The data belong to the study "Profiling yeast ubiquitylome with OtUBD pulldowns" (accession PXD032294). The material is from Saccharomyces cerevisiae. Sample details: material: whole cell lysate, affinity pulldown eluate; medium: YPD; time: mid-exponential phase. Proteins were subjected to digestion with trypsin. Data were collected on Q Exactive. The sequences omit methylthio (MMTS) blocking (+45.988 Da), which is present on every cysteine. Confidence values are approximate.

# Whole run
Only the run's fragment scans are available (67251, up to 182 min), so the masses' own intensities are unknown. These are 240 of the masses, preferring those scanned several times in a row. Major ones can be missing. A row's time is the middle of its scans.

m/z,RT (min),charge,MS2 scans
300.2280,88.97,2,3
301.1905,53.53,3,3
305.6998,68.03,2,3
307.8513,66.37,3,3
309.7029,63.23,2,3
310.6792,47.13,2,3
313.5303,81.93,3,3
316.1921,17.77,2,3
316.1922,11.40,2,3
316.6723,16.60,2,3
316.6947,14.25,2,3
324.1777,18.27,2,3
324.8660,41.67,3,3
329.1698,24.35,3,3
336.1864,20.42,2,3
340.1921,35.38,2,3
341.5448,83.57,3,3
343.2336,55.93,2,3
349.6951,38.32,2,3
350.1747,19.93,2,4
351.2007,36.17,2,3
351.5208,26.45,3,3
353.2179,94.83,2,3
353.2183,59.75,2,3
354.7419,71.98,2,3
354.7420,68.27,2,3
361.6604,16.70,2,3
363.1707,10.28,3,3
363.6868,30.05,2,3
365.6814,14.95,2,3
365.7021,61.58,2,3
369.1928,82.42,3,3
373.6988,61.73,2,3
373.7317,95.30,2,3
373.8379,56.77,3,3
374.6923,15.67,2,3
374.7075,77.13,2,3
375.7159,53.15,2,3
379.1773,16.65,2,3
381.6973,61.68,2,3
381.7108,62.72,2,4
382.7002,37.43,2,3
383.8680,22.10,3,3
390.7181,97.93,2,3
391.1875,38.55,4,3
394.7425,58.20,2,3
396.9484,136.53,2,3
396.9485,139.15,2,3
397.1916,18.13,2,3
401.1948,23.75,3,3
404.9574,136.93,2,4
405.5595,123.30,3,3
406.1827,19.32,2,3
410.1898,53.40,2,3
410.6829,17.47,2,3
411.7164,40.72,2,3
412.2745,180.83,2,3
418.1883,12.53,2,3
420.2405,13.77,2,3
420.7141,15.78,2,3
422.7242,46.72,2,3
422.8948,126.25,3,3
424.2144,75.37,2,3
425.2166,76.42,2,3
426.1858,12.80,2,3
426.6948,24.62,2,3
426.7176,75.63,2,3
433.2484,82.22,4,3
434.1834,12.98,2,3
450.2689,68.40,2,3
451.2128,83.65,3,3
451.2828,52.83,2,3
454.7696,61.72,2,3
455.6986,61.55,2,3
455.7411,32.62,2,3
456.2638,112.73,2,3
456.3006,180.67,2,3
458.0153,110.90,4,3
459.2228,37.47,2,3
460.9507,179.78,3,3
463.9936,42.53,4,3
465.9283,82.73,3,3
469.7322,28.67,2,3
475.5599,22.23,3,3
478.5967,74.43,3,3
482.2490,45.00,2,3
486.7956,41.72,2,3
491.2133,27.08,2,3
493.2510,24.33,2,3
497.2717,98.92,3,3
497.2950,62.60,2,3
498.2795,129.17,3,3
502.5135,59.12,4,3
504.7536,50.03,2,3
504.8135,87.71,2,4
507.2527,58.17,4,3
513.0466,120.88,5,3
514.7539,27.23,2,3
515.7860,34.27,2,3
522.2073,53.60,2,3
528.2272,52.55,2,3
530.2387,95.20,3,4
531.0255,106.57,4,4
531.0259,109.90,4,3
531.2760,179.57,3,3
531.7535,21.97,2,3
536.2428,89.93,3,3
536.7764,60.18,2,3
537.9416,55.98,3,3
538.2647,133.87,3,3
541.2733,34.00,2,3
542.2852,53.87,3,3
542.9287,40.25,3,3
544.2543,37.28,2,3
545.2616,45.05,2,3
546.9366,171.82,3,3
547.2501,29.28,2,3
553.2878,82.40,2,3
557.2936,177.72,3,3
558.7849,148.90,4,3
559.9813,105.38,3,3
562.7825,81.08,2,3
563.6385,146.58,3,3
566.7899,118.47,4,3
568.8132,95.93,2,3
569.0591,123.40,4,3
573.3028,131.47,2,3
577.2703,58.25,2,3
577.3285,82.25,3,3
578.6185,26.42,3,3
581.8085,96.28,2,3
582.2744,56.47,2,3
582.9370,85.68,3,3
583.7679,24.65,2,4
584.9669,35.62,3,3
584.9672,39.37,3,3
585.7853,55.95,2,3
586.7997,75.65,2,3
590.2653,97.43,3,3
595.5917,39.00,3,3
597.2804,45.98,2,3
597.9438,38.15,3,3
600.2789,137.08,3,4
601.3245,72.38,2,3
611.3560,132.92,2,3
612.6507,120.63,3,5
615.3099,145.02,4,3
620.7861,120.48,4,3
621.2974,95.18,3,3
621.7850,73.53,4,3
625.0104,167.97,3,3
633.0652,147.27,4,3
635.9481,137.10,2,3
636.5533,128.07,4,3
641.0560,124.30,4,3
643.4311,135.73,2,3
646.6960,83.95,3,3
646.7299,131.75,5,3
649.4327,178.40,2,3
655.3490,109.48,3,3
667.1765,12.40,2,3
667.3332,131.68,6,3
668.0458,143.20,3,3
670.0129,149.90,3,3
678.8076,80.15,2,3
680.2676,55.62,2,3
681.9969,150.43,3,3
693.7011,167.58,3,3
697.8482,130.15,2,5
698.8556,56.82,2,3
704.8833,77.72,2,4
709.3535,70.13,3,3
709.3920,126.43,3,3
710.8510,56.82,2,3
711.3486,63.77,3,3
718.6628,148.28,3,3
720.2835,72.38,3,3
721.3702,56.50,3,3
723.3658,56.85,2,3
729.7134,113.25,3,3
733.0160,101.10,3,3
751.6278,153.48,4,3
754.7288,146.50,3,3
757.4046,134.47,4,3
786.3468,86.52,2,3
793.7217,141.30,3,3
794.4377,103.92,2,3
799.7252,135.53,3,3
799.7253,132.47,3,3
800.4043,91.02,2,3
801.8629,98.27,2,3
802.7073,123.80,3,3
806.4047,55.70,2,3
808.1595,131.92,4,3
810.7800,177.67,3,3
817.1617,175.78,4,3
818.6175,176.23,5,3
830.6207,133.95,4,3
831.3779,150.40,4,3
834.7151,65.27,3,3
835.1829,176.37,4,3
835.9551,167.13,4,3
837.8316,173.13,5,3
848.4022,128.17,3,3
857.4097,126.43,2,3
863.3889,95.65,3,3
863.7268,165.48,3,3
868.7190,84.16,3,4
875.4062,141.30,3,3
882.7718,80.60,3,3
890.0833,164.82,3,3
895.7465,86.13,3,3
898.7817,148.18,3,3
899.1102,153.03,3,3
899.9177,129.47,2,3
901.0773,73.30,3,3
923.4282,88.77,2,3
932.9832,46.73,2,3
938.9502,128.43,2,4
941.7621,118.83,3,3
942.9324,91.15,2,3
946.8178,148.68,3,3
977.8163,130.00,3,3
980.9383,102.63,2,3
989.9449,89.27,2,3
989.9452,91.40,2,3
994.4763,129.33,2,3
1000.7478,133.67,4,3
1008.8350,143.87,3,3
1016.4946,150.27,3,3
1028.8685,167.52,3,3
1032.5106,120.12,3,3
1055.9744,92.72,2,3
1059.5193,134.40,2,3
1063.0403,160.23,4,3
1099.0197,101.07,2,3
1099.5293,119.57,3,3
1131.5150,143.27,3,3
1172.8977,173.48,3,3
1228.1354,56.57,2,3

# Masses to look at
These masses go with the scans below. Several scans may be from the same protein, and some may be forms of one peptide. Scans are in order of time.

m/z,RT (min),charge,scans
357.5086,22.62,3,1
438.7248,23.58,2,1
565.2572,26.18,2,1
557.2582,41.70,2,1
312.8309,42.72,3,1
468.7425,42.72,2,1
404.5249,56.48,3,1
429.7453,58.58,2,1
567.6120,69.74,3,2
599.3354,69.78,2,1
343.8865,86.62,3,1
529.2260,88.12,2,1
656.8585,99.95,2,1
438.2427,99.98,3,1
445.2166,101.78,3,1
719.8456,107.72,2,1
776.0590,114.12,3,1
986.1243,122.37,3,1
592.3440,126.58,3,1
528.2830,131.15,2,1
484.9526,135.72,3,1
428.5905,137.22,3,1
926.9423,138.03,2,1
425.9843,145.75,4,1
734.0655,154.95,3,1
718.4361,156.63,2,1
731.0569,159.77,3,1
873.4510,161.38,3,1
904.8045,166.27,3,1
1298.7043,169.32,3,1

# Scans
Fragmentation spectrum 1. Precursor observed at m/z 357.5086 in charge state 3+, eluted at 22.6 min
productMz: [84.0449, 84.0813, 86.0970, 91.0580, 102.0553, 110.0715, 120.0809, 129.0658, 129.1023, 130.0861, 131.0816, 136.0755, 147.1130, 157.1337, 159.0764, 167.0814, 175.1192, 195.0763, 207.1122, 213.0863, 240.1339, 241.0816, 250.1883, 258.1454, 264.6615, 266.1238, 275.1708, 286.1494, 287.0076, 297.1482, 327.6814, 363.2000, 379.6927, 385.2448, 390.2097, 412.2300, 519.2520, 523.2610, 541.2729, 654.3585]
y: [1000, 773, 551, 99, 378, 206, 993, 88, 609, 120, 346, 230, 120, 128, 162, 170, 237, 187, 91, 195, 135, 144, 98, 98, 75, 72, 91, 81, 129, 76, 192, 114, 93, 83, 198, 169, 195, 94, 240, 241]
Suggested sequence: EESALEHQK (99%)
Protein: Eukaryotic translation initiation factor 2 subunit gamma (GCD11, P32481)
Marked peaks: 84.0449 is imm. E-H2O, 84.0813 is imm. K-NH3, 86.0970 is imm. L/I, 102.0553 is a1, 110.0715 is imm. H, 129.1023 is y1-H2O, 130.0861 is y1-NH3, 147.1130 is y1, 241.0816 is b2-H2O, 258.1454 is y2-NH3, 275.1708 is y2, 327.6814 is y5²⁺, 363.2000 is y6²⁺, 412.2300 is y3, 523.2610 is y4-H2O, 541.2729 is y4, 654.3585 is y5

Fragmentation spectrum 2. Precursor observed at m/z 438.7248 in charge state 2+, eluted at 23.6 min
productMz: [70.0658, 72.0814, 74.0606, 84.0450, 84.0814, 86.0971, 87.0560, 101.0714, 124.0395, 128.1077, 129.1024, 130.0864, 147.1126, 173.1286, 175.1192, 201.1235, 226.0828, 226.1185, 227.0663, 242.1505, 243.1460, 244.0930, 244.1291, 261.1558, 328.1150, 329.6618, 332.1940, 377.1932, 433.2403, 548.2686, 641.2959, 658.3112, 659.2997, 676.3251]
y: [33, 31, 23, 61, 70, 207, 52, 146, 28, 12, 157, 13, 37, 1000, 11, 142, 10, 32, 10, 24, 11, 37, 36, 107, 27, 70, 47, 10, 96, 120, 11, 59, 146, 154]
Suggested sequence: SLQDTANK (99%)
Protein: Ubiquitin-binding protein CUE5 (CUE5, Q08412)
Marked peaks: 74.0606 is imm. T, 84.0450 is imm. Q-NH3, 84.0814 is imm. K-NH3, 86.0971 is imm. L/I, 87.0560 is imm. N, 101.0714 is imm. Q, 129.1024 is y1-H2O, 130.0864 is y1-NH3, 147.1126 is y1, 173.1286 is a2, 201.1235 is b2, 242.1505 is internal LQ, 243.1460 is y2-H2O, 244.0930 is internal QD, 244.1291 is y2-NH3, 261.1558 is y2, 329.6618 is y6-H2O²⁺, 332.1940 is y3, 433.2403 is y4, 548.2686 is y5, 658.3112 is y6-H2O, 659.2997 is y6-NH3, 676.3251 is y6

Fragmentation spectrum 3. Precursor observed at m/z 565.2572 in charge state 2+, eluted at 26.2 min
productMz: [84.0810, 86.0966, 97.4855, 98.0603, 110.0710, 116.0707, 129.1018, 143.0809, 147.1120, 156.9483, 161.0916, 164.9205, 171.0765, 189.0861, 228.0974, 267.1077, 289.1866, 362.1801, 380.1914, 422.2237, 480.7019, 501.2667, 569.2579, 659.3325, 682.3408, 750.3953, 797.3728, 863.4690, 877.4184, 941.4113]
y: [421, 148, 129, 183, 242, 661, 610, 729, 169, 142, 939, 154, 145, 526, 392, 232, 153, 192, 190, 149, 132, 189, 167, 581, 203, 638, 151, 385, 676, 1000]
Suggested sequence: STGSDLM[+15.9949]TSSK (99%)
Protein: Phosphate system positive regulatory protein PHO81 (PHO81, P17442)
Marked peaks: 84.0810 is imm. K-NH3, 86.0966 is imm. L/I, 129.1018 is y1-H2O, 147.1120 is y1, 161.0916 is a2, 171.0765 is b2-H2O, 189.0861 is b2, 228.0974 is b3-H2O, 422.2237 is y4, 569.2579 is y5, 682.3408 is y6, 797.3728 is y7, 877.4184 is y9-CH4SO, 941.4113 is y9

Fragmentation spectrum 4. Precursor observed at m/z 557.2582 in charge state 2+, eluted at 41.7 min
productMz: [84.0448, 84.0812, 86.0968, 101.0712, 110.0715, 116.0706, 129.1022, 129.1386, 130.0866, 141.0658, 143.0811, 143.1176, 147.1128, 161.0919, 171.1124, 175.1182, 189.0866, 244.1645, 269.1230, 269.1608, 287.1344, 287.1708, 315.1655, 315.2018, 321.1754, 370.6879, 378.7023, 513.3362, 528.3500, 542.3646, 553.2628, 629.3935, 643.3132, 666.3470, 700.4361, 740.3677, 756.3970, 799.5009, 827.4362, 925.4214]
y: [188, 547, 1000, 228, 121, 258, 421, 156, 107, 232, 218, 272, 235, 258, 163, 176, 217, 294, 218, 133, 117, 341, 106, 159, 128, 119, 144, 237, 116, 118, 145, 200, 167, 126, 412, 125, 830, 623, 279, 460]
Against scan 3, the neutral mass is about 16.00 Da lighter. Shared peaks include that scan's b2 and y1. Moved by the same mass: that scan's y5 to 553.2628, y6 to 666.3470, y9 to 925.4214.
Suggested sequence: STGSDLMTSSK (99%)
Protein: Phosphate system positive regulatory protein PHO81 (PHO81, P17442)
Marked peaks: 84.0812 is imm. K-NH3, 86.0968 is imm. L/I, 129.1022 is y1-H2O, 130.0866 is y1-NH3, 147.1128 is y1, 161.0919 is a2, 189.0866 is b2, 321.1754 is y3, 553.2628 is y5, 666.3470 is y6, 925.4214 is y9
Probably co-isolated: GSGIVASPAVKK (2+), giving 315.1655 is b4, 542.3646 is y5, 629.3935 is y6, 700.4361 is y7, 799.5009 is y8

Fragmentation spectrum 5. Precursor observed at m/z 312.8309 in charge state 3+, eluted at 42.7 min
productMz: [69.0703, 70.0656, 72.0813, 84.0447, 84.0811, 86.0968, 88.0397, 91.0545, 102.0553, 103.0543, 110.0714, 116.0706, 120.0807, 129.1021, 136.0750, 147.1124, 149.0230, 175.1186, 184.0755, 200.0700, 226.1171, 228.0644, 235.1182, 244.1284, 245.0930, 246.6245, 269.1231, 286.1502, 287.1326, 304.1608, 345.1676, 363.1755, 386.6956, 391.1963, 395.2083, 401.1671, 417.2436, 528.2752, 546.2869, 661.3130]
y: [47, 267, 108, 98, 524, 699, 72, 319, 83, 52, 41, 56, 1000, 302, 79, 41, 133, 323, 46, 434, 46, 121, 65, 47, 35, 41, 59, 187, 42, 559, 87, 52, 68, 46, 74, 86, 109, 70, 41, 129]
Suggested sequence: FKDELER (99%)
Protein: Eukaryotic translation initiation factor 2 subunit gamma (GCD11, P32481)
Marked peaks: 84.0447 is imm. E-H2O, 84.0811 is imm. K-NH3, 86.0968 is imm. L/I, 88.0397 is imm. D, 102.0553 is imm. E, 120.0807 is imm. F, 175.1186 is y1, 244.1284 is internal KD, 286.1502 is y2-H2O, 287.1326 is y2-NH3, 304.1608 is y2, 386.6956 is y6-NH3²⁺, 391.1963 is b3, 395.2083 is y6²⁺, 417.2436 is y3, 528.2752 is y4-H2O, 546.2869 is y4, 661.3130 is y5

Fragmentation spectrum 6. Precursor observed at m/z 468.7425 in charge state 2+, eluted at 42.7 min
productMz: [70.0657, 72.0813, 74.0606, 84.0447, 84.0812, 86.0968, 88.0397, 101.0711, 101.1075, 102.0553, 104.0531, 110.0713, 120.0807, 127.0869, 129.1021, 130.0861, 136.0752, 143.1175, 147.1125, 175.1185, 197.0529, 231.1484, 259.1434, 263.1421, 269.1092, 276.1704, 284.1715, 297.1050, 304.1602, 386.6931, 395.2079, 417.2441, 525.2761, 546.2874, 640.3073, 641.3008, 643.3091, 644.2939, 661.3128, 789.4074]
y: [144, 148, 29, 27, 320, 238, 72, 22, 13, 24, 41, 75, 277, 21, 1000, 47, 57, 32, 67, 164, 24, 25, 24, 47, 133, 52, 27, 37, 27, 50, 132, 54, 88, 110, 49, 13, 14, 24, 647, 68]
Same neutral mass as scan 5, at another charge and at about the same time. Shared peaks include scan 5's y1, y2, y3, y4, y5 and y6²⁺.
Suggested sequence: FKDELER (99%)
Protein: Eukaryotic translation initiation factor 2 subunit gamma (GCD11, P32481)
Marked peaks: 84.0447 is imm. E-H2O, 84.0812 is imm. K-NH3, 86.0968 is imm. L/I, 88.0397 is imm. D, 101.1075 is imm. K, 102.0553 is imm. E, 120.0807 is imm. F, 175.1185 is y1, 259.1434 is b2-NH3, 276.1704 is b2, 304.1602 is y2, 386.6931 is y6-NH3²⁺, 395.2079 is y6²⁺, 417.2441 is y3, 546.2874 is y4, 643.3091 is y5-H2O, 661.3128 is y5, 789.4074 is y6

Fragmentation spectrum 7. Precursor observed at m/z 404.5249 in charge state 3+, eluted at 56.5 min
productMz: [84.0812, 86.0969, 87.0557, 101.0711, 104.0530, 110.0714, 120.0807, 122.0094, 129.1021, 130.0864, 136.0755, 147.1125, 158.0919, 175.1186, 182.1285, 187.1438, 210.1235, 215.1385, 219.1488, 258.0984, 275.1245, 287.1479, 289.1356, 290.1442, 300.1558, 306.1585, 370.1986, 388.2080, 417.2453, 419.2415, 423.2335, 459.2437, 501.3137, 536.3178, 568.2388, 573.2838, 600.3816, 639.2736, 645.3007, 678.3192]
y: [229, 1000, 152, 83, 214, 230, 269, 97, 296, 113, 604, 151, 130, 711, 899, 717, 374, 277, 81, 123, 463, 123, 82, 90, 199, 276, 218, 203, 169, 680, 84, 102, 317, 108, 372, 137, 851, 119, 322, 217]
Suggested sequence: HHIANACLMR (99%)
Protein: Deoxyhypusine synthase (DYS1, P38791)
Marked peaks: 86.0969 is imm. L/I, 87.0557 is imm. N, 104.0530 is imm. M, 110.0714 is imm. H, 158.0919 is y1-NH3, 175.1186 is y1, 210.1235 is y3²⁺, 275.1245 is b2, 287.1479 is b5²⁺, 289.1356 is y2-NH3, 306.1585 is y2, 370.1986 is b3-H2O, 388.2080 is b3, 419.2415 is y3, 459.2437 is b4, 568.2388 is y4, 573.2838 is b5, 639.2736 is y5

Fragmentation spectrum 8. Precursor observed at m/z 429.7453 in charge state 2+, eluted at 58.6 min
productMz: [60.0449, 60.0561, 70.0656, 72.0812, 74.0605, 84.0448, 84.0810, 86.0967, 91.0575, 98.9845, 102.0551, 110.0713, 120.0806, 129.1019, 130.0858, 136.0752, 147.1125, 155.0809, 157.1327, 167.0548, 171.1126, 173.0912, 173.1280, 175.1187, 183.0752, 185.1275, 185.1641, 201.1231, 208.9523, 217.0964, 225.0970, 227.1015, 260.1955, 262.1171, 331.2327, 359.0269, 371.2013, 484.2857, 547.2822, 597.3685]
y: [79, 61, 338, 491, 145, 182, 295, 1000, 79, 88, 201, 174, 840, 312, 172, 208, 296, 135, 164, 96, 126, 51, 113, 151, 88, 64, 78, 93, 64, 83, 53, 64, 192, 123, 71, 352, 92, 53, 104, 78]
Suggested sequence: FNILHSK (98%)
Protein: Phosphate system positive regulatory protein PHO81 (PHO81, P17442)
Marked peaks: 60.0449 is imm. S, 84.0810 is imm. K-NH3, 86.0967 is imm. L/I, 110.0713 is imm. H, 120.0806 is imm. F, 129.1019 is y1-H2O, 130.0858 is y1-NH3, 147.1125 is y1, 262.1171 is b2, 371.2013 is y3, 484.2857 is y4, 597.3685 is y5

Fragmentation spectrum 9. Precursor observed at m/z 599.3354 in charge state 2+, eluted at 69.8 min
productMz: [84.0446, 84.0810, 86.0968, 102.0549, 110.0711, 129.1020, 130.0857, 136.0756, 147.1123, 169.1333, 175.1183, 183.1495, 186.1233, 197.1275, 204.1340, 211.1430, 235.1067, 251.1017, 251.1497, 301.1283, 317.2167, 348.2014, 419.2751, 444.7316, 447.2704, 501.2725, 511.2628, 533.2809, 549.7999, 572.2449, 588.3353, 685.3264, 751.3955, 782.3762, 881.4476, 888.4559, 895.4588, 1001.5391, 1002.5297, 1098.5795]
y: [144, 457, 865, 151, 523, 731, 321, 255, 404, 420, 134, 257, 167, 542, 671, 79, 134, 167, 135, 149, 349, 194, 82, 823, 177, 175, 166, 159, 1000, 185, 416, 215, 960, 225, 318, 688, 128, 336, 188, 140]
Suggested sequence: VPLHYAAELGK (99%)
Protein: Phosphate system positive regulatory protein PHO81 (PHO81, P17442)
Marked peaks: 84.0446 is imm. E-H2O, 84.0810 is imm. K-NH3, 86.0968 is imm. L/I, 102.0549 is imm. E, 110.0711 is imm. H, 129.1020 is y1-H2O, 130.0857 is y1-NH3, 136.0756 is imm. Y, 147.1123 is y1, 169.1333 is a2, 183.1495 is internal PL-CO, 186.1233 is y2-H2O, 197.1275 is b2, 204.1340 is y2, 211.1430 is internal PL, 235.1067 is internal YA, 251.1497 is internal LH, 301.1283 is internal HY, 317.2167 is y3, 348.2014 is internal PLH, 419.2751 is a4, 444.7316 is y8²⁺, 447.2704 is b4, 501.2725 is y9²⁺, 511.2628 is internal PLHY, 549.7999 is y10²⁺, 588.3353 is y6, 751.3955 is y7, 881.4476 is b8, 888.4559 is y8, 1001.5391 is y9

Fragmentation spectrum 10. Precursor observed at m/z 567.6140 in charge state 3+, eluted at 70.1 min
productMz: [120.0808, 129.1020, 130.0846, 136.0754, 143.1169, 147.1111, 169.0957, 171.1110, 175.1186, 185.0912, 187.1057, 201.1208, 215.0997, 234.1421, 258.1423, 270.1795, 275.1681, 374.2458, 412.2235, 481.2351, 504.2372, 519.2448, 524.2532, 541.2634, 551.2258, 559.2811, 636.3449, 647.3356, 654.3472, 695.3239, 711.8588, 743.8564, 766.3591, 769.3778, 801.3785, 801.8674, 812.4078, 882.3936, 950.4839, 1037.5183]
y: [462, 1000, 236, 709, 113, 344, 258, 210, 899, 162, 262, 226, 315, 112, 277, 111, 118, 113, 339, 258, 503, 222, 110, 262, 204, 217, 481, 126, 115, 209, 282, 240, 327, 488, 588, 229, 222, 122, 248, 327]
Against scan 1, the neutral mass is about 630.32 Da heavier. The peaks in common include scan 1's y1, y2, y3, y4 and y5.
Suggested sequence: VDLM[+15.9949]REESALEHQK (99%)
Protein: Eukaryotic translation initiation factor 2 subunit gamma (GCD11, P32481)
Marked peaks: 129.1020 is y1-H2O, 130.0846 is y1-NH3, 147.1111 is y1, 187.1057 is a2, 215.0997 is b2, 258.1423 is y2-NH3, 275.1681 is y2, 412.2235 is y3, 541.2634 is y4, 636.3449 is y5-H2O, 654.3472 is y5, 711.8588 is y12-CH4SO²⁺, 743.8564 is y12²⁺, 769.3778 is y13-CH4SO²⁺, 801.3785 is y13²⁺, 812.4078 is y7

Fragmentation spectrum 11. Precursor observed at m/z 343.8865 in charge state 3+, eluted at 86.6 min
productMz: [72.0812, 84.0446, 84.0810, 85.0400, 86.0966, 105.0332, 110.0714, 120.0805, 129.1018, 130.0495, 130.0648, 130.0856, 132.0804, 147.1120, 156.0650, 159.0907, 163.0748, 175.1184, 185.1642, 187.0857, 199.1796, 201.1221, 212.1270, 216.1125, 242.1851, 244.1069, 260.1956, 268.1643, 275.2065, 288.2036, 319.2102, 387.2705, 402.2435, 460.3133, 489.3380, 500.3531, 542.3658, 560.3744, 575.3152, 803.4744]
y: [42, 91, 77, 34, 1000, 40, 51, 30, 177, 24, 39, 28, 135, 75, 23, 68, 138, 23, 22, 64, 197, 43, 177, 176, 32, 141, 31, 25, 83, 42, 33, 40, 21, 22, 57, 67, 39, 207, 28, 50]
Suggested sequence: LIGWATIKK (99%)
Protein: Eukaryotic translation initiation factor 2 subunit gamma (GCD11, P32481)
Marked peaks: 84.0810 is imm. K-NH3, 86.0966 is imm. L/I, 129.1018 is y1-H2O, 130.0856 is y1-NH3, 147.1120 is y1, 159.0907 is imm. W, 199.1796 is a2, 216.1125 is internal GW-CO, 242.1851 is internal IK, 244.1069 is internal GW, 275.2065 is y2, 402.2435 is y7²⁺, 489.3380 is y4, 542.3658 is y5-H2O, 560.3744 is y5, 803.4744 is y7

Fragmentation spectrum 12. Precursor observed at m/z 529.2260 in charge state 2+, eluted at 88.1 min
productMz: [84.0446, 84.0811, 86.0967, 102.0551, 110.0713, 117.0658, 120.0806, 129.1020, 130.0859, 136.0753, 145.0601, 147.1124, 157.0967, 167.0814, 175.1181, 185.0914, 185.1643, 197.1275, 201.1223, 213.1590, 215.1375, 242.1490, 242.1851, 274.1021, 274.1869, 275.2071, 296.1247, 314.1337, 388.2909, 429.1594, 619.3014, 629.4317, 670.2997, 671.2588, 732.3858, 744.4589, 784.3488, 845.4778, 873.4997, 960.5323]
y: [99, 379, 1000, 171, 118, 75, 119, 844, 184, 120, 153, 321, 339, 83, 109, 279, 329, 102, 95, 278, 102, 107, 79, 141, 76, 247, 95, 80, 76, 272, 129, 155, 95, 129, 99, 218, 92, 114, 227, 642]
Suggested sequence: SGEINNFCK (99%)
Protein: Phosphate system positive regulatory protein PHO81 (PHO81, P17442)
Marked peaks: 84.0446 is imm. E-H2O, 84.0811 is imm. K-NH3, 86.0967 is imm. L/I, 102.0551 is imm. E, 117.0658 is a2, 120.0806 is imm. F, 129.1020 is y1-H2O, 130.0859 is y1-NH3, 145.0601 is b2, 147.1124 is y1, 274.1021 is b3, 671.2588 is y5, 784.3488 is y6

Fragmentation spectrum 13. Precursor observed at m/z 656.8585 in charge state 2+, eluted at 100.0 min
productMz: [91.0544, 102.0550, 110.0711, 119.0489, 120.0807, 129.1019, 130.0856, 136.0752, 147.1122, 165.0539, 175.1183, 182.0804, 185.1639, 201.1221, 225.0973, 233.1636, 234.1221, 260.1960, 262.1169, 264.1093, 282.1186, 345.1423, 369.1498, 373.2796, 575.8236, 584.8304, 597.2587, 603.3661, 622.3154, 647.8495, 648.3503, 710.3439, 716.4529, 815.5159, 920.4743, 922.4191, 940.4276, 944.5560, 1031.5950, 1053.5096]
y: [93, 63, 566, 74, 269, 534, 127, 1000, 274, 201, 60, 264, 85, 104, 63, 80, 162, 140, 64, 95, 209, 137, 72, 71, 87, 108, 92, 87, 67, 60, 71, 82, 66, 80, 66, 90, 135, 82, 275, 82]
Suggested sequence: SGHSEVITELLK (99%)
Protein: Phosphate system positive regulatory protein PHO81 (PHO81, P17442)
Marked peaks: 102.0550 is imm. E, 110.0711 is imm. H, 129.1019 is y1-H2O, 130.0856 is y1-NH3, 147.1122 is y1, 225.0973 is internal HS, 260.1960 is y2, 264.1093 is b3-H2O, 282.1186 is b3, 369.1498 is b4, 373.2796 is y3, 575.8236 is y10-H2O²⁺, 584.8304 is y10²⁺, 597.2587 is b6, 603.3661 is y5, 647.8495 is precursor-H2O²⁺, 648.3503 is precursor-H2O²⁺+i, 710.3439 is b7, 716.4529 is y6, 815.5159 is y7, 922.4191 is b9-H2O, 940.4276 is b9, 944.5560 is y8, 1031.5950 is y9, 1053.5096 is b10

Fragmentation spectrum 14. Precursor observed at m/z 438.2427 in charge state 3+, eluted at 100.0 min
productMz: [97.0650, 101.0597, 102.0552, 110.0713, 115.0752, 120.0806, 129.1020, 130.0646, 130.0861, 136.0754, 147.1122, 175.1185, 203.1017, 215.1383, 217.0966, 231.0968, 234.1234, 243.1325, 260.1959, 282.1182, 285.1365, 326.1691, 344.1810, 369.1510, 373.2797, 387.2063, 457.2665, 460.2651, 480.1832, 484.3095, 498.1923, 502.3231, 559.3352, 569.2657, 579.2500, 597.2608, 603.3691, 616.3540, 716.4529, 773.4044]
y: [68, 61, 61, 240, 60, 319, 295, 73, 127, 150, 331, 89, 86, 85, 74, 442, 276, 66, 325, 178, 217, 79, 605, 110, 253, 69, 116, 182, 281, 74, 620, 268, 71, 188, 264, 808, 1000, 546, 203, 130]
Same neutral mass as scan 13, at another charge and at about the same time. Shared peaks include scan 13's b3, b4, b6, y1, y2, y3, y5 and y6.
Suggested sequence: SGHSEVITELLK (99%)
Protein: Phosphate system positive regulatory protein PHO81 (PHO81, P17442)
Marked peaks: 102.0552 is imm. E, 110.0713 is imm. H, 129.1020 is y1-H2O, 130.0861 is y1-NH3, 147.1122 is y1, 203.1017 is internal TE-CO, 215.1383 is internal IT, 231.0968 is internal TE, 243.1325 is internal EL, 260.1959 is y2, 282.1182 is b3, 326.1691 is internal ITE-H2O, 344.1810 is internal ITE, 369.1510 is b4, 373.2797 is y3, 457.2665 is internal ITEL, 480.1832 is b5-H2O, 484.3095 is y4-H2O, 498.1923 is b5, 502.3231 is y4, 569.2657 is a6, 579.2500 is b6-H2O, 597.2608 is b6, 603.3691 is y5, 716.4529 is y6

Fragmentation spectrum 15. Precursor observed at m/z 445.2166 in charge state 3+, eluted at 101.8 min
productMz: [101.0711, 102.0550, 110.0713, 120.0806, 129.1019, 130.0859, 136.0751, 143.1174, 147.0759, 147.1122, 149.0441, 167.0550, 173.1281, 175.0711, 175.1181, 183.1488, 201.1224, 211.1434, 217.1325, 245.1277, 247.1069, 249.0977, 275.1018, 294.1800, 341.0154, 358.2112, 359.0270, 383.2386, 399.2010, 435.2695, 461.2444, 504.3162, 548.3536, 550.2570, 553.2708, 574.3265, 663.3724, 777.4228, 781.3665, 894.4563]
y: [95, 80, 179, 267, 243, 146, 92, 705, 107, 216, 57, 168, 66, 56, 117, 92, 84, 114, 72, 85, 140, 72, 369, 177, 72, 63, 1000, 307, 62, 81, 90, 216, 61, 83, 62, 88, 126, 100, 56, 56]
Suggested sequence: SSQHLCQPLFK (99%)
Protein: Phosphate system positive regulatory protein PHO81 (PHO81, P17442)
Marked peaks: 101.0711 is imm. Q, 110.0713 is imm. H, 120.0806 is imm. F, 129.1019 is y1-H2O, 130.0859 is y1-NH3, 147.0759 is a2, 147.1122 is y1, 175.0711 is b2, 294.1800 is y2, 358.2112 is internal PLF, 504.3162 is y4, 553.2708 is b5, 781.3665 is y6, 894.4563 is y7

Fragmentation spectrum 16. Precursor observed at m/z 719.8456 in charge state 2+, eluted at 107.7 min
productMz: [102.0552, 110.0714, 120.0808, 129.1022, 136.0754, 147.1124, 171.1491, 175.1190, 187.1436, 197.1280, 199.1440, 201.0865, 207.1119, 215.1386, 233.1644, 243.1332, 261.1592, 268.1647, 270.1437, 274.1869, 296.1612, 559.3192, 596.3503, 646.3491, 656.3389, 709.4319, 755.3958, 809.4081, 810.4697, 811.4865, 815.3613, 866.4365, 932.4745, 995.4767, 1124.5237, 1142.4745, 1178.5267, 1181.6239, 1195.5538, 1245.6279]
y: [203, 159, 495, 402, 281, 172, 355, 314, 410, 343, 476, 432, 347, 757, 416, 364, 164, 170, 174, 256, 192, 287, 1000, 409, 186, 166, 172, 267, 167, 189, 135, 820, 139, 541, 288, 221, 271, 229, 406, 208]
Suggested sequence: FIMDSQIDNDLK (50%)
Protein: Probable transcription factor TDA9 (TDA9, Q04545), if the peptide is right
Marked peaks: 120.0808 is imm. F, 129.1022 is y1-H2O, 147.1124 is y1, 233.1644 is a2, 261.1592 is b2, 932.4745 is y8, 1178.5267 is y10

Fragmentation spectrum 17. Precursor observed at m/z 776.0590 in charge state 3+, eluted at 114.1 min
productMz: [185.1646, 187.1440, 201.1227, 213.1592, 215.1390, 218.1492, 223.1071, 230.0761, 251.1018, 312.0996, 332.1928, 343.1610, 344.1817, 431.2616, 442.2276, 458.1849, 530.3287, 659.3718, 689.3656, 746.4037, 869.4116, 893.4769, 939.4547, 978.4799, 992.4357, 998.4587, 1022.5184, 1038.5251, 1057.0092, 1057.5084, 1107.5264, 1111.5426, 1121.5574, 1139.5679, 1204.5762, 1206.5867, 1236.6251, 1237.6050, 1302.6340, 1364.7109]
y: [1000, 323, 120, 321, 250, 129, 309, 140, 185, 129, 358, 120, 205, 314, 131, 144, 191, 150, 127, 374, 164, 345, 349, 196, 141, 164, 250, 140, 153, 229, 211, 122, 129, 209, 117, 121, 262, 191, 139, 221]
Suggested sequence: IVDNLDYQKDVEFSEVVNAK picked at isotope +1 (90%)
Protein: CCR4-associated factor 16 (CAF16, P43569)
Marked peaks: 185.1646 is a2, 201.1227 is y2-NH3, 213.1592 is b2, 218.1492 is y2, 230.0761 is internal DN, 332.1928 is y3, 343.1610 is internal DNL, 431.2616 is y4, 442.2276 is b4, 458.1849 is internal DNLD, 530.3287 is y5, 659.3718 is y6, 746.4037 is y7, 893.4769 is y8, 939.4547 is b16-NH3²⁺, 1022.5184 is y9, 1057.0092 is y18²⁺, 1057.5084 is y18²⁺+i, 1204.5762 is b10, 1236.6251 is y11, 1364.7109 is y12

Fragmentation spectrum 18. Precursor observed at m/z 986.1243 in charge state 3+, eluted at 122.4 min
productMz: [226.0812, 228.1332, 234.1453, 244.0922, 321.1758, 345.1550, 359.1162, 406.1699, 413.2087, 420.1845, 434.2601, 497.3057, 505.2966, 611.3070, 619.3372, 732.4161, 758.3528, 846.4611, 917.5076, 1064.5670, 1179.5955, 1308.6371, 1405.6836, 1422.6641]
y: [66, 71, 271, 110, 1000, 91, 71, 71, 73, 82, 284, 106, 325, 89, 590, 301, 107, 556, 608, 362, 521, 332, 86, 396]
Suggested sequence: FSQGPSATTNSNDNLNEDFANLNAISSK (90%)
Protein: Protein THP3 (THP3, Q12049)
Marked peaks: 226.0812 is internal NE-H2O, 228.1332 is internal NL, 234.1453 is y2, 244.0922 is internal NE, 321.1758 is y3, 345.1550 is b3-H2O, 359.1162 is internal NED, 420.1845 is b4, 434.2601 is y4, 505.2966 is y5, 619.3372 is y6, 732.4161 is y7, 758.3528 is b8-H2O, 846.4611 is y8, 917.5076 is y9, 1064.5670 is y10, 1179.5955 is y11, 1308.6371 is y12, 1422.6641 is y13

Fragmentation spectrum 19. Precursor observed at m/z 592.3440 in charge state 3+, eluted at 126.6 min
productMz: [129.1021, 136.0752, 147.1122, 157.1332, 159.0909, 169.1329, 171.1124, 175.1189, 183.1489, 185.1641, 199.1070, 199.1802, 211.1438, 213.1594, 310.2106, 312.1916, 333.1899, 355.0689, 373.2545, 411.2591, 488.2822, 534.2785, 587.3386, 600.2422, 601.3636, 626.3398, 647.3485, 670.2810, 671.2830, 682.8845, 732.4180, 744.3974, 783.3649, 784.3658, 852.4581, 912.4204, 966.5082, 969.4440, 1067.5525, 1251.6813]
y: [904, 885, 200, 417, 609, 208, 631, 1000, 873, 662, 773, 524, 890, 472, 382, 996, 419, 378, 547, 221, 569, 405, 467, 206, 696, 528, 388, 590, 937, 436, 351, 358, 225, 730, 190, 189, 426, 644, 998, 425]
Suggested sequence: TPLVLAITNNHIDVVR (99%)
Protein: Phosphate system positive regulatory protein PHO81 (PHO81, P17442)
Marked peaks: 171.1124 is a2, 175.1189 is y1, 183.1489 is internal PL-CO, 185.1641 is internal LV-CO, 199.1070 is b2, 211.1438 is internal PL, 213.1594 is internal LV, 310.2106 is internal PLV, 312.1916 is b3, 373.2545 is y3, 411.2591 is b4, 488.2822 is y4, 534.2785 is y9²⁺, 601.3636 is y5, 626.3398 is y11²⁺, 682.8845 is y12²⁺, 732.4180 is y13²⁺, 852.4581 is y7, 966.5082 is y8, 1067.5525 is y9, 1251.6813 is y11

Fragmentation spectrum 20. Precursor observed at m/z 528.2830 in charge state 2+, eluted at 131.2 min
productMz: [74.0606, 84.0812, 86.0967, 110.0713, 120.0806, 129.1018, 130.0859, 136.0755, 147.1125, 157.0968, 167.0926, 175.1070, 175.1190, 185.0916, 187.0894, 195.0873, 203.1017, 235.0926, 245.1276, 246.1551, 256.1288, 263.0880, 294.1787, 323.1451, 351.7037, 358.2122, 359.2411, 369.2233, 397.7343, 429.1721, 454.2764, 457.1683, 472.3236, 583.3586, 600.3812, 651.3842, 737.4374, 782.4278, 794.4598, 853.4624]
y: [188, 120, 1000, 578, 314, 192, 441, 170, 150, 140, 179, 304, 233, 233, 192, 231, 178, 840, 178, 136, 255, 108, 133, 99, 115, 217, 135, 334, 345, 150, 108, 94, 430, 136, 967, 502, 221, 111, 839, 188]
Suggested sequence: TTAMPFLFK (99%)
Protein: Phosphate system positive regulatory protein PHO81 (PHO81, P17442)
Marked peaks: 74.0606 is a1, 84.0812 is imm. K-NH3, 86.0967 is imm. L/I, 120.0806 is imm. F, 129.1018 is y1-H2O, 130.0859 is y1-NH3, 147.1125 is y1, 175.1070 is a2, 185.0916 is b2-H2O, 203.1017 is b2, 256.1288 is b3-H2O, 294.1787 is y2, 358.2122 is internal PFL, 651.3842 is y5, 782.4278 is y6, 853.4624 is y7

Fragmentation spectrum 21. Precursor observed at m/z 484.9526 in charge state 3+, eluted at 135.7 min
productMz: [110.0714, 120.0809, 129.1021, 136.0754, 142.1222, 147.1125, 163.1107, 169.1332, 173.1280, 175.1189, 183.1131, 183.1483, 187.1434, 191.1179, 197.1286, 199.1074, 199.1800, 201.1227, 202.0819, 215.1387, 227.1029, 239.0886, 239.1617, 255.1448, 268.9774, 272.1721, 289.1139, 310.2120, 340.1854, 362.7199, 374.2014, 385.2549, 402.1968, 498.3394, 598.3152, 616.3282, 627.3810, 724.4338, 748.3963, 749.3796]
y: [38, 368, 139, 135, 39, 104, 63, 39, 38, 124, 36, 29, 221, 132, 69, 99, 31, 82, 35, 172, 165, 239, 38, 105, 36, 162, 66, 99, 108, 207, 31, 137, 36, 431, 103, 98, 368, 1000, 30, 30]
Suggested sequence: ITLSSNLPEIIPR (99%)
Protein: Phosphate system positive regulatory protein PHO81 (PHO81, P17442)
Marked peaks: 173.1280 is internal LS-CO, 175.1189 is y1, 183.1131 is internal LS-H2O, 187.1434 is a2, 197.1286 is b2-H2O, 199.1074 is internal PE-CO, 201.1227 is internal LS, 202.0819 is internal SN, 215.1387 is b2, 227.1029 is internal PE, 255.1448 is y2-NH3, 272.1721 is y2, 289.1139 is internal SSN, 310.2120 is b3-H2O, 340.1854 is internal LPE, 362.7199 is y6²⁺, 385.2549 is y3, 402.1968 is internal LSSN, 498.3394 is y4, 598.3152 is b6-H2O, 616.3282 is b6, 627.3810 is y5, 724.4338 is y6

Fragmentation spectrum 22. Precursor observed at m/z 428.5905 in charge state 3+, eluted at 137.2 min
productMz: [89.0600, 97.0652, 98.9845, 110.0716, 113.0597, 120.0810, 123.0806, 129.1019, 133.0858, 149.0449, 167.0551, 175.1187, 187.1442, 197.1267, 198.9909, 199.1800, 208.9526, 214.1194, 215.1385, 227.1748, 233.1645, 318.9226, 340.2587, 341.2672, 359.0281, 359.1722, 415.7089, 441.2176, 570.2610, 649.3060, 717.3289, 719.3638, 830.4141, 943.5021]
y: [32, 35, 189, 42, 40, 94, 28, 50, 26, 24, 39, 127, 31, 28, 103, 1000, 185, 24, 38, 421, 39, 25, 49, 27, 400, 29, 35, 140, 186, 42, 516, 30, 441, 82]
Suggested sequence: LLLIIFEHER picked at isotope +1 (99%)
Protein: Phosphate system positive regulatory protein PHO81 (PHO81, P17442)
Marked peaks: 110.0716 is imm. H, 120.0810 is imm. F, 175.1187 is y1, 199.1800 is a2, 227.1748 is b2, 340.2587 is b3, 359.1722 is y5²⁺, 415.7089 is y6²⁺, 441.2176 is y3, 570.2610 is y4, 717.3289 is y5, 830.4141 is y6, 943.5021 is y7

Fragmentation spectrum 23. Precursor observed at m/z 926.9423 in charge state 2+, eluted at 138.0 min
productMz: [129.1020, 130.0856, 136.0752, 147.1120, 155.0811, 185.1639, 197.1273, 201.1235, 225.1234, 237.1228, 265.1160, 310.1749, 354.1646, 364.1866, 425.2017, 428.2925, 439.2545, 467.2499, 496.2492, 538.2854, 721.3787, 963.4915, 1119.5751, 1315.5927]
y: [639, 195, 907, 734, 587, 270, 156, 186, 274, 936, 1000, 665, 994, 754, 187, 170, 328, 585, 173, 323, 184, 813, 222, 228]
Suggested sequence: [-17.0265]-QLELAEYNSHFIDYK (99%)
Protein: Phosphate system positive regulatory protein PHO81 (PHO81, P17442)
Marked peaks: 129.1020 is y1-H2O, 130.0856 is y1-NH3, 136.0752 is imm. Y, 147.1120 is y1, 197.1273 is a2, 225.1234 is b2, 310.1749 is y2, 354.1646 is b3, 425.2017 is y3, 439.2545 is a4, 467.2499 is b4, 538.2854 is b5, 1315.5927 is b11

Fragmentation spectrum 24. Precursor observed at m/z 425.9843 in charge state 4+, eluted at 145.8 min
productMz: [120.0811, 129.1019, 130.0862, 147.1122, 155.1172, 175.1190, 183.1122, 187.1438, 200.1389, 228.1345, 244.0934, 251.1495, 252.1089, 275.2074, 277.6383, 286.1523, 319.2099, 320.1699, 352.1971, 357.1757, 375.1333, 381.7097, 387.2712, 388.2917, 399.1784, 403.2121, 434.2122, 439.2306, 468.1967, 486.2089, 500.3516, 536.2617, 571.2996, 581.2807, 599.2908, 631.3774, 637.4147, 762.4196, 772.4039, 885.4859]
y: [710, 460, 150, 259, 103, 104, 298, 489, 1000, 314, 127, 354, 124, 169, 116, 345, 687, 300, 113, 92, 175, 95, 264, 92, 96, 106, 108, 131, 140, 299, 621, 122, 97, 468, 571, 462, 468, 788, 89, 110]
Suggested sequence: GGHFSLLNIMNELKK (99%)
Protein: Chromo domain-containing protein 1 (CHD1, P32657)
Marked peaks: 120.0811 is imm. F, 129.1019 is y1-H2O, 130.0862 is y1-NH3, 147.1122 is y1, 252.1089 is b3, 275.2074 is y2, 357.1757 is internal NEL, 375.1333 is internal MNE, 381.7097 is y6²⁺, 388.2917 is y3, 399.1784 is b4, 468.1967 is b5-H2O, 486.2089 is b5, 571.2996 is a6, 581.2807 is b6-H2O, 599.2908 is b6, 631.3774 is y5, 762.4196 is y6

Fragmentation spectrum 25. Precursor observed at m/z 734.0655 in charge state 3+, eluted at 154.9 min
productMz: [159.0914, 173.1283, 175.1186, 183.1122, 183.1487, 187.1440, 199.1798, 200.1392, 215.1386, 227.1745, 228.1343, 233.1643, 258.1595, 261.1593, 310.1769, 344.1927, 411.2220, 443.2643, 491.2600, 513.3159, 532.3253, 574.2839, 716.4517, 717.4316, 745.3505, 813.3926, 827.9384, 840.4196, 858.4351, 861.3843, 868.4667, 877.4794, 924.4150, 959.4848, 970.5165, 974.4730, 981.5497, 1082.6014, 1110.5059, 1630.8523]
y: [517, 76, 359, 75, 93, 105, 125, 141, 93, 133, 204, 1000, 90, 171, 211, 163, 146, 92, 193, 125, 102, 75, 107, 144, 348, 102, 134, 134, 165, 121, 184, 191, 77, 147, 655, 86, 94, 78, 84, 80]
Suggested sequence: FIWVSRPLELTIGNYTYK (99%)
Protein: Mitochondrial metalloendopeptidase OMA1 (OMA1, P36163)
Marked peaks: 159.0914 is imm. W, 187.1440 is internal LT-CO, 215.1386 is internal LT, 233.1643 is a2, 261.1593 is b2, 310.1769 is y2, 411.2220 is y3, 574.2839 is y4, 745.3505 is y6, 827.9384 is y14²⁺, 840.4196 is y7-H2O, 858.4351 is y7, 868.4667 is b7-H2O, 877.4794 is y15²⁺, 959.4848 is y8, 970.5165 is y16²⁺, 981.5497 is b8-H2O

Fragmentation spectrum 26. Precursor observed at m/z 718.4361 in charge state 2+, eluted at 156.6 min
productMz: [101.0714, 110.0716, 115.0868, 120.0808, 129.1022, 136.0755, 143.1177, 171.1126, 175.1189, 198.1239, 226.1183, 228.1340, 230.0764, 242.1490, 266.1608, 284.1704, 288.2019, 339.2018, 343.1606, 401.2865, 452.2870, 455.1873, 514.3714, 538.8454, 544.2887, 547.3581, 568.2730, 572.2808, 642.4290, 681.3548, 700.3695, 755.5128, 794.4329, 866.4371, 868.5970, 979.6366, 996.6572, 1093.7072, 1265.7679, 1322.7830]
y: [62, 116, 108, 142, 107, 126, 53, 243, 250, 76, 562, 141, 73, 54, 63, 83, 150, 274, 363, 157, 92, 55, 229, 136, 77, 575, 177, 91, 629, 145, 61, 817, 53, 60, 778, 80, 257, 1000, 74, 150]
Suggested sequence: IGGDPQLIQLLIR (99%)
Protein: Phosphate system positive regulatory protein PHO81 (PHO81, P17442)
Marked peaks: 101.0714 is imm. Q, 143.1177 is a2, 171.1126 is b2, 175.1189 is y1, 198.1239 is internal PQ-CO, 226.1183 is internal PQ, 228.1340 is b3, 230.0764 is internal GGD, 242.1490 is internal QL, 288.2019 is y2, 339.2018 is internal PQL, 343.1606 is b4, 401.2865 is y3, 452.2870 is internal PQLI, 514.3714 is y4, 538.8454 is y9-NH3²⁺, 547.3581 is y9²⁺, 568.2730 is b6, 642.4290 is y5, 681.3548 is b7, 755.5128 is y6, 794.4329 is b8, 868.5970 is y7, 979.6366 is y8-NH3, 996.6572 is y8, 1093.7072 is y9, 1322.7830 is y12

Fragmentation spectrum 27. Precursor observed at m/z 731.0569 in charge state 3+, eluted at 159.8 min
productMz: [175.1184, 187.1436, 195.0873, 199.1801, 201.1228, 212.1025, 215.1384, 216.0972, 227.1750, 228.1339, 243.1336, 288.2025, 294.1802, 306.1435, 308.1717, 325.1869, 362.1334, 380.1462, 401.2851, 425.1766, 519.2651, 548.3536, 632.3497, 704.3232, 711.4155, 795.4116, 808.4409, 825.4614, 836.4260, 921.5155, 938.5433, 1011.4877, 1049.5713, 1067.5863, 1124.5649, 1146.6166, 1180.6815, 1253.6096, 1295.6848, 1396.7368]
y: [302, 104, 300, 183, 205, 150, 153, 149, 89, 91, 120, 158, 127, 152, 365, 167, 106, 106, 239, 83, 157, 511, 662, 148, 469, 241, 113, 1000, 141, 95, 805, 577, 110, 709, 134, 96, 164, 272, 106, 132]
Suggested sequence: GHLPNIYTDIEINYFLLR (99%)
Protein: Eukaryotic translation initiation factor 2 subunit gamma (GCD11, P32481)
Marked peaks: 175.1184 is y1, 195.0873 is b2, 199.1801 is internal LL-CO, 212.1025 is internal PN, 215.1384 is internal IE-CO, 227.1750 is internal LL, 228.1339 is internal NI, 243.1336 is internal IE, 288.2025 is y2, 308.1717 is b3, 325.1869 is internal LPN, 362.1334 is internal YTD-H2O, 380.1462 is internal YTD, 401.2851 is y3, 519.2651 is b5, 548.3536 is y4, 632.3497 is b6, 704.3232 is internal PNIYTD, 711.4155 is y5, 795.4116 is b7, 808.4409 is y6-NH3, 825.4614 is y6, 921.5155 is y7-NH3, 938.5433 is y7, 1011.4877 is b9, 1049.5713 is y8-H2O, 1067.5863 is y8, 1124.5649 is b10, 1253.6096 is b11, 1295.6848 is y10, 1396.7368 is y11

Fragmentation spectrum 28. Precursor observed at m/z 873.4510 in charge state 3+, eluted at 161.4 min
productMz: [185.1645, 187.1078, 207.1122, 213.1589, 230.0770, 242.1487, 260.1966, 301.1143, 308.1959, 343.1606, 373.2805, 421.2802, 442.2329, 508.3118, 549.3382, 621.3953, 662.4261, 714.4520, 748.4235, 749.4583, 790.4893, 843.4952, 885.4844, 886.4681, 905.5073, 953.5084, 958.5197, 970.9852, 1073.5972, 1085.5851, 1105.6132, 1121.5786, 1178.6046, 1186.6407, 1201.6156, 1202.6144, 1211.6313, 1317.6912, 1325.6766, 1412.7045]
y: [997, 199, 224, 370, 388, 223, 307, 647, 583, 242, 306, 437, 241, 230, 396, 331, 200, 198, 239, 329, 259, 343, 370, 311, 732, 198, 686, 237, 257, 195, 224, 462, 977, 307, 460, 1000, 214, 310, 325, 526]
Suggested sequence: YLVQHKM[+15.9949]VDAVVTSAGGVEEDLIK picked at isotope +1 (25%); or DQPSVGVTTAFSILDTLKSM[+15.9949]SYLK picked at isotope +1 (15%)
Protein: Deoxyhypusine synthase (DYS1, P38791), if the peptide is right
Marked peaks for the first candidate: 260.1966 is y2, 373.2805 is y3, 1121.5786 is y21²⁺, 1201.6156 is b10, 1202.6144 is b10+i, 1317.6912 is y13

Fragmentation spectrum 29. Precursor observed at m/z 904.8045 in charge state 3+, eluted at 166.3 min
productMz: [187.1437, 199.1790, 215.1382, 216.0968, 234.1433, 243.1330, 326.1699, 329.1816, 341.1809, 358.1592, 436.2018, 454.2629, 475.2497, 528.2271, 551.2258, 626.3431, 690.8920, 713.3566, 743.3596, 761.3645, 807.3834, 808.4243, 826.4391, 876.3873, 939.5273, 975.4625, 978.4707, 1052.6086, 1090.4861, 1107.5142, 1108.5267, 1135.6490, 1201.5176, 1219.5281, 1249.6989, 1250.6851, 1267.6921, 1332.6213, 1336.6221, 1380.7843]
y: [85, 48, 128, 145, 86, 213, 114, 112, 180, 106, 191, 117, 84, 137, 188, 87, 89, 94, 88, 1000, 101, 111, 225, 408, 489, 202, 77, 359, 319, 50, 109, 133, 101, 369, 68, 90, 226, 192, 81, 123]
Suggested sequence: LEFVHSLLITNLLEDVDPIDSDSK (99%)
Protein: Phosphate system positive regulatory protein PHO81 (PHO81, P17442)
Marked peaks: 215.1382 is a2, 216.0968 is internal TN, 234.1433 is y2, 243.1330 is b2, 326.1699 is internal DPI, 329.1816 is internal ITN, 358.1592 is internal LED, 436.2018 is y4, 528.2271 is internal PIDSD, 551.2258 is y5, 690.8920 is b12²⁺, 713.3566 is b6, 743.3596 is y7-H2O, 761.3645 is y7, 808.4243 is b7-H2O, 826.4391 is b7, 876.3873 is y8, 939.5273 is b8, 975.4625 is y9, 1052.6086 is b9, 1090.4861 is y10, 1135.6490 is b10-H2O, 1201.5176 is y11-H2O, 1219.5281 is y11, 1249.6989 is b11-H2O, 1250.6851 is b11-NH3, 1267.6921 is b11, 1332.6213 is y12, 1380.7843 is b12

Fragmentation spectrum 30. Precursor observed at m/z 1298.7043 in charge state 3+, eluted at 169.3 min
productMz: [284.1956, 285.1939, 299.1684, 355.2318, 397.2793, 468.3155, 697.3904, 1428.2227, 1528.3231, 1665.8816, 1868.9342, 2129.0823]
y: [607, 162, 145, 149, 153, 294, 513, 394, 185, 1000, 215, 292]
Suggested sequence: AVIIASQGVLSPAFN[+0.9840]ALLFLSDPESGKDIELPTQPVR (40%)
Protein: Ubiquitin-binding protein CUE5 (CUE5, Q08412), if the peptide is right
Marked peaks: 284.1956 is b3, 397.2793 is b4, 468.3155 is b5, 697.3904 is y6, 1428.2227 is y26²⁺, 1528.3231 is y28²⁺, 1665.8816 is y15

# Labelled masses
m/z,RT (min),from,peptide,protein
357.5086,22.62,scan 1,EESALEHQK,GCD11
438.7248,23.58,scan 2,SLQDTANK,CUE5
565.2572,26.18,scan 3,STGSDLM[+15.9949]TSSK,PHO81
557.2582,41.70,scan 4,STGSDLMTSSK,PHO81
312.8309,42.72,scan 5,FKDELER,GCD11
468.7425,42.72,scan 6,FKDELER,GCD11
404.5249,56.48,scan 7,HHIANACLMR,DYS1
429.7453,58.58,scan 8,FNILHSK,PHO81
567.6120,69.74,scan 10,VDLM[+15.9949]REESALEHQK,GCD11
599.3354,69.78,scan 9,VPLHYAAELGK,PHO81
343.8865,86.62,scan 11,LIGWATIKK,GCD11
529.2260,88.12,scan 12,SGEINNFCK,PHO81
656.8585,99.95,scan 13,SGHSEVITELLK,PHO81
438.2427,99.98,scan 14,SGHSEVITELLK,PHO81
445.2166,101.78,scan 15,SSQHLCQPLFK,PHO81
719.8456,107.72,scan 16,FIMDSQIDNDLK (uncertain),"TDA9, if the peptide is right"
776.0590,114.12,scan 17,IVDNLDYQKDVEFSEVVNAK picked at isotope +1,CAF16
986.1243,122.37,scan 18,FSQGPSATTNSNDNLNEDFANLNAISSK,THP3
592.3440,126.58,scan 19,TPLVLAITNNHIDVVR,PHO81
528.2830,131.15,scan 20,TTAMPFLFK,PHO81
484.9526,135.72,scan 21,ITLSSNLPEIIPR,PHO81
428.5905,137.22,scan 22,LLLIIFEHER picked at isotope +1,PHO81
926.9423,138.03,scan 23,[-17.0265]-QLELAEYNSHFIDYK,PHO81
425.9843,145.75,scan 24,GGHFSLLNIMNELKK,CHD1
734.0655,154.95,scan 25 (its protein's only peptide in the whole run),FIWVSRPLELTIGNYTYK,OMA1 (rests on one peptide)
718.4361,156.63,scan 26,IGGDPQLIQLLIR,PHO81
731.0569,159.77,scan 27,GHLPNIYTDIEINYFLLR,GCD11
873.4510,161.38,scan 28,YLVQHKM[+15.9949]VDAVVTSAGGVEEDLIK picked at isotope +1 (only a guess),"DYS1, if the peptide is right"
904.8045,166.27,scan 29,LEFVHSLLITNLLEDVDPIDSDSK,PHO81
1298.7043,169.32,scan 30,AVIIASQGVLSPAFN[+0.9840]ALLFLSDPESGKDIELPTQPVR (only a guess),"CUE5, if the peptide is right"

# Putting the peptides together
- Scans 1, 5, 6, 10, 11 and 27: 5 peptides of Eukaryotic translation initiation factor 2 subunit gamma (GCD11, P32481). These scans cover residues 128-134, 251-264, 421-438 and 511-519 of its 527 residues.
- Scans 3, 4, 8, 9, 12, 13, 14, 15, 19, 20, 21, 22, 23, 26 and 29: 13 peptides of Phosphate system positive regulatory protein PHO81 (PHO81, P17442). These scans cover residues 11-25, 96-102, 426-476, 542-552, 567-579, 602-613, 742-754, 762-770, 821-829, 880-890 and 1018-1027 of its 1178 residues.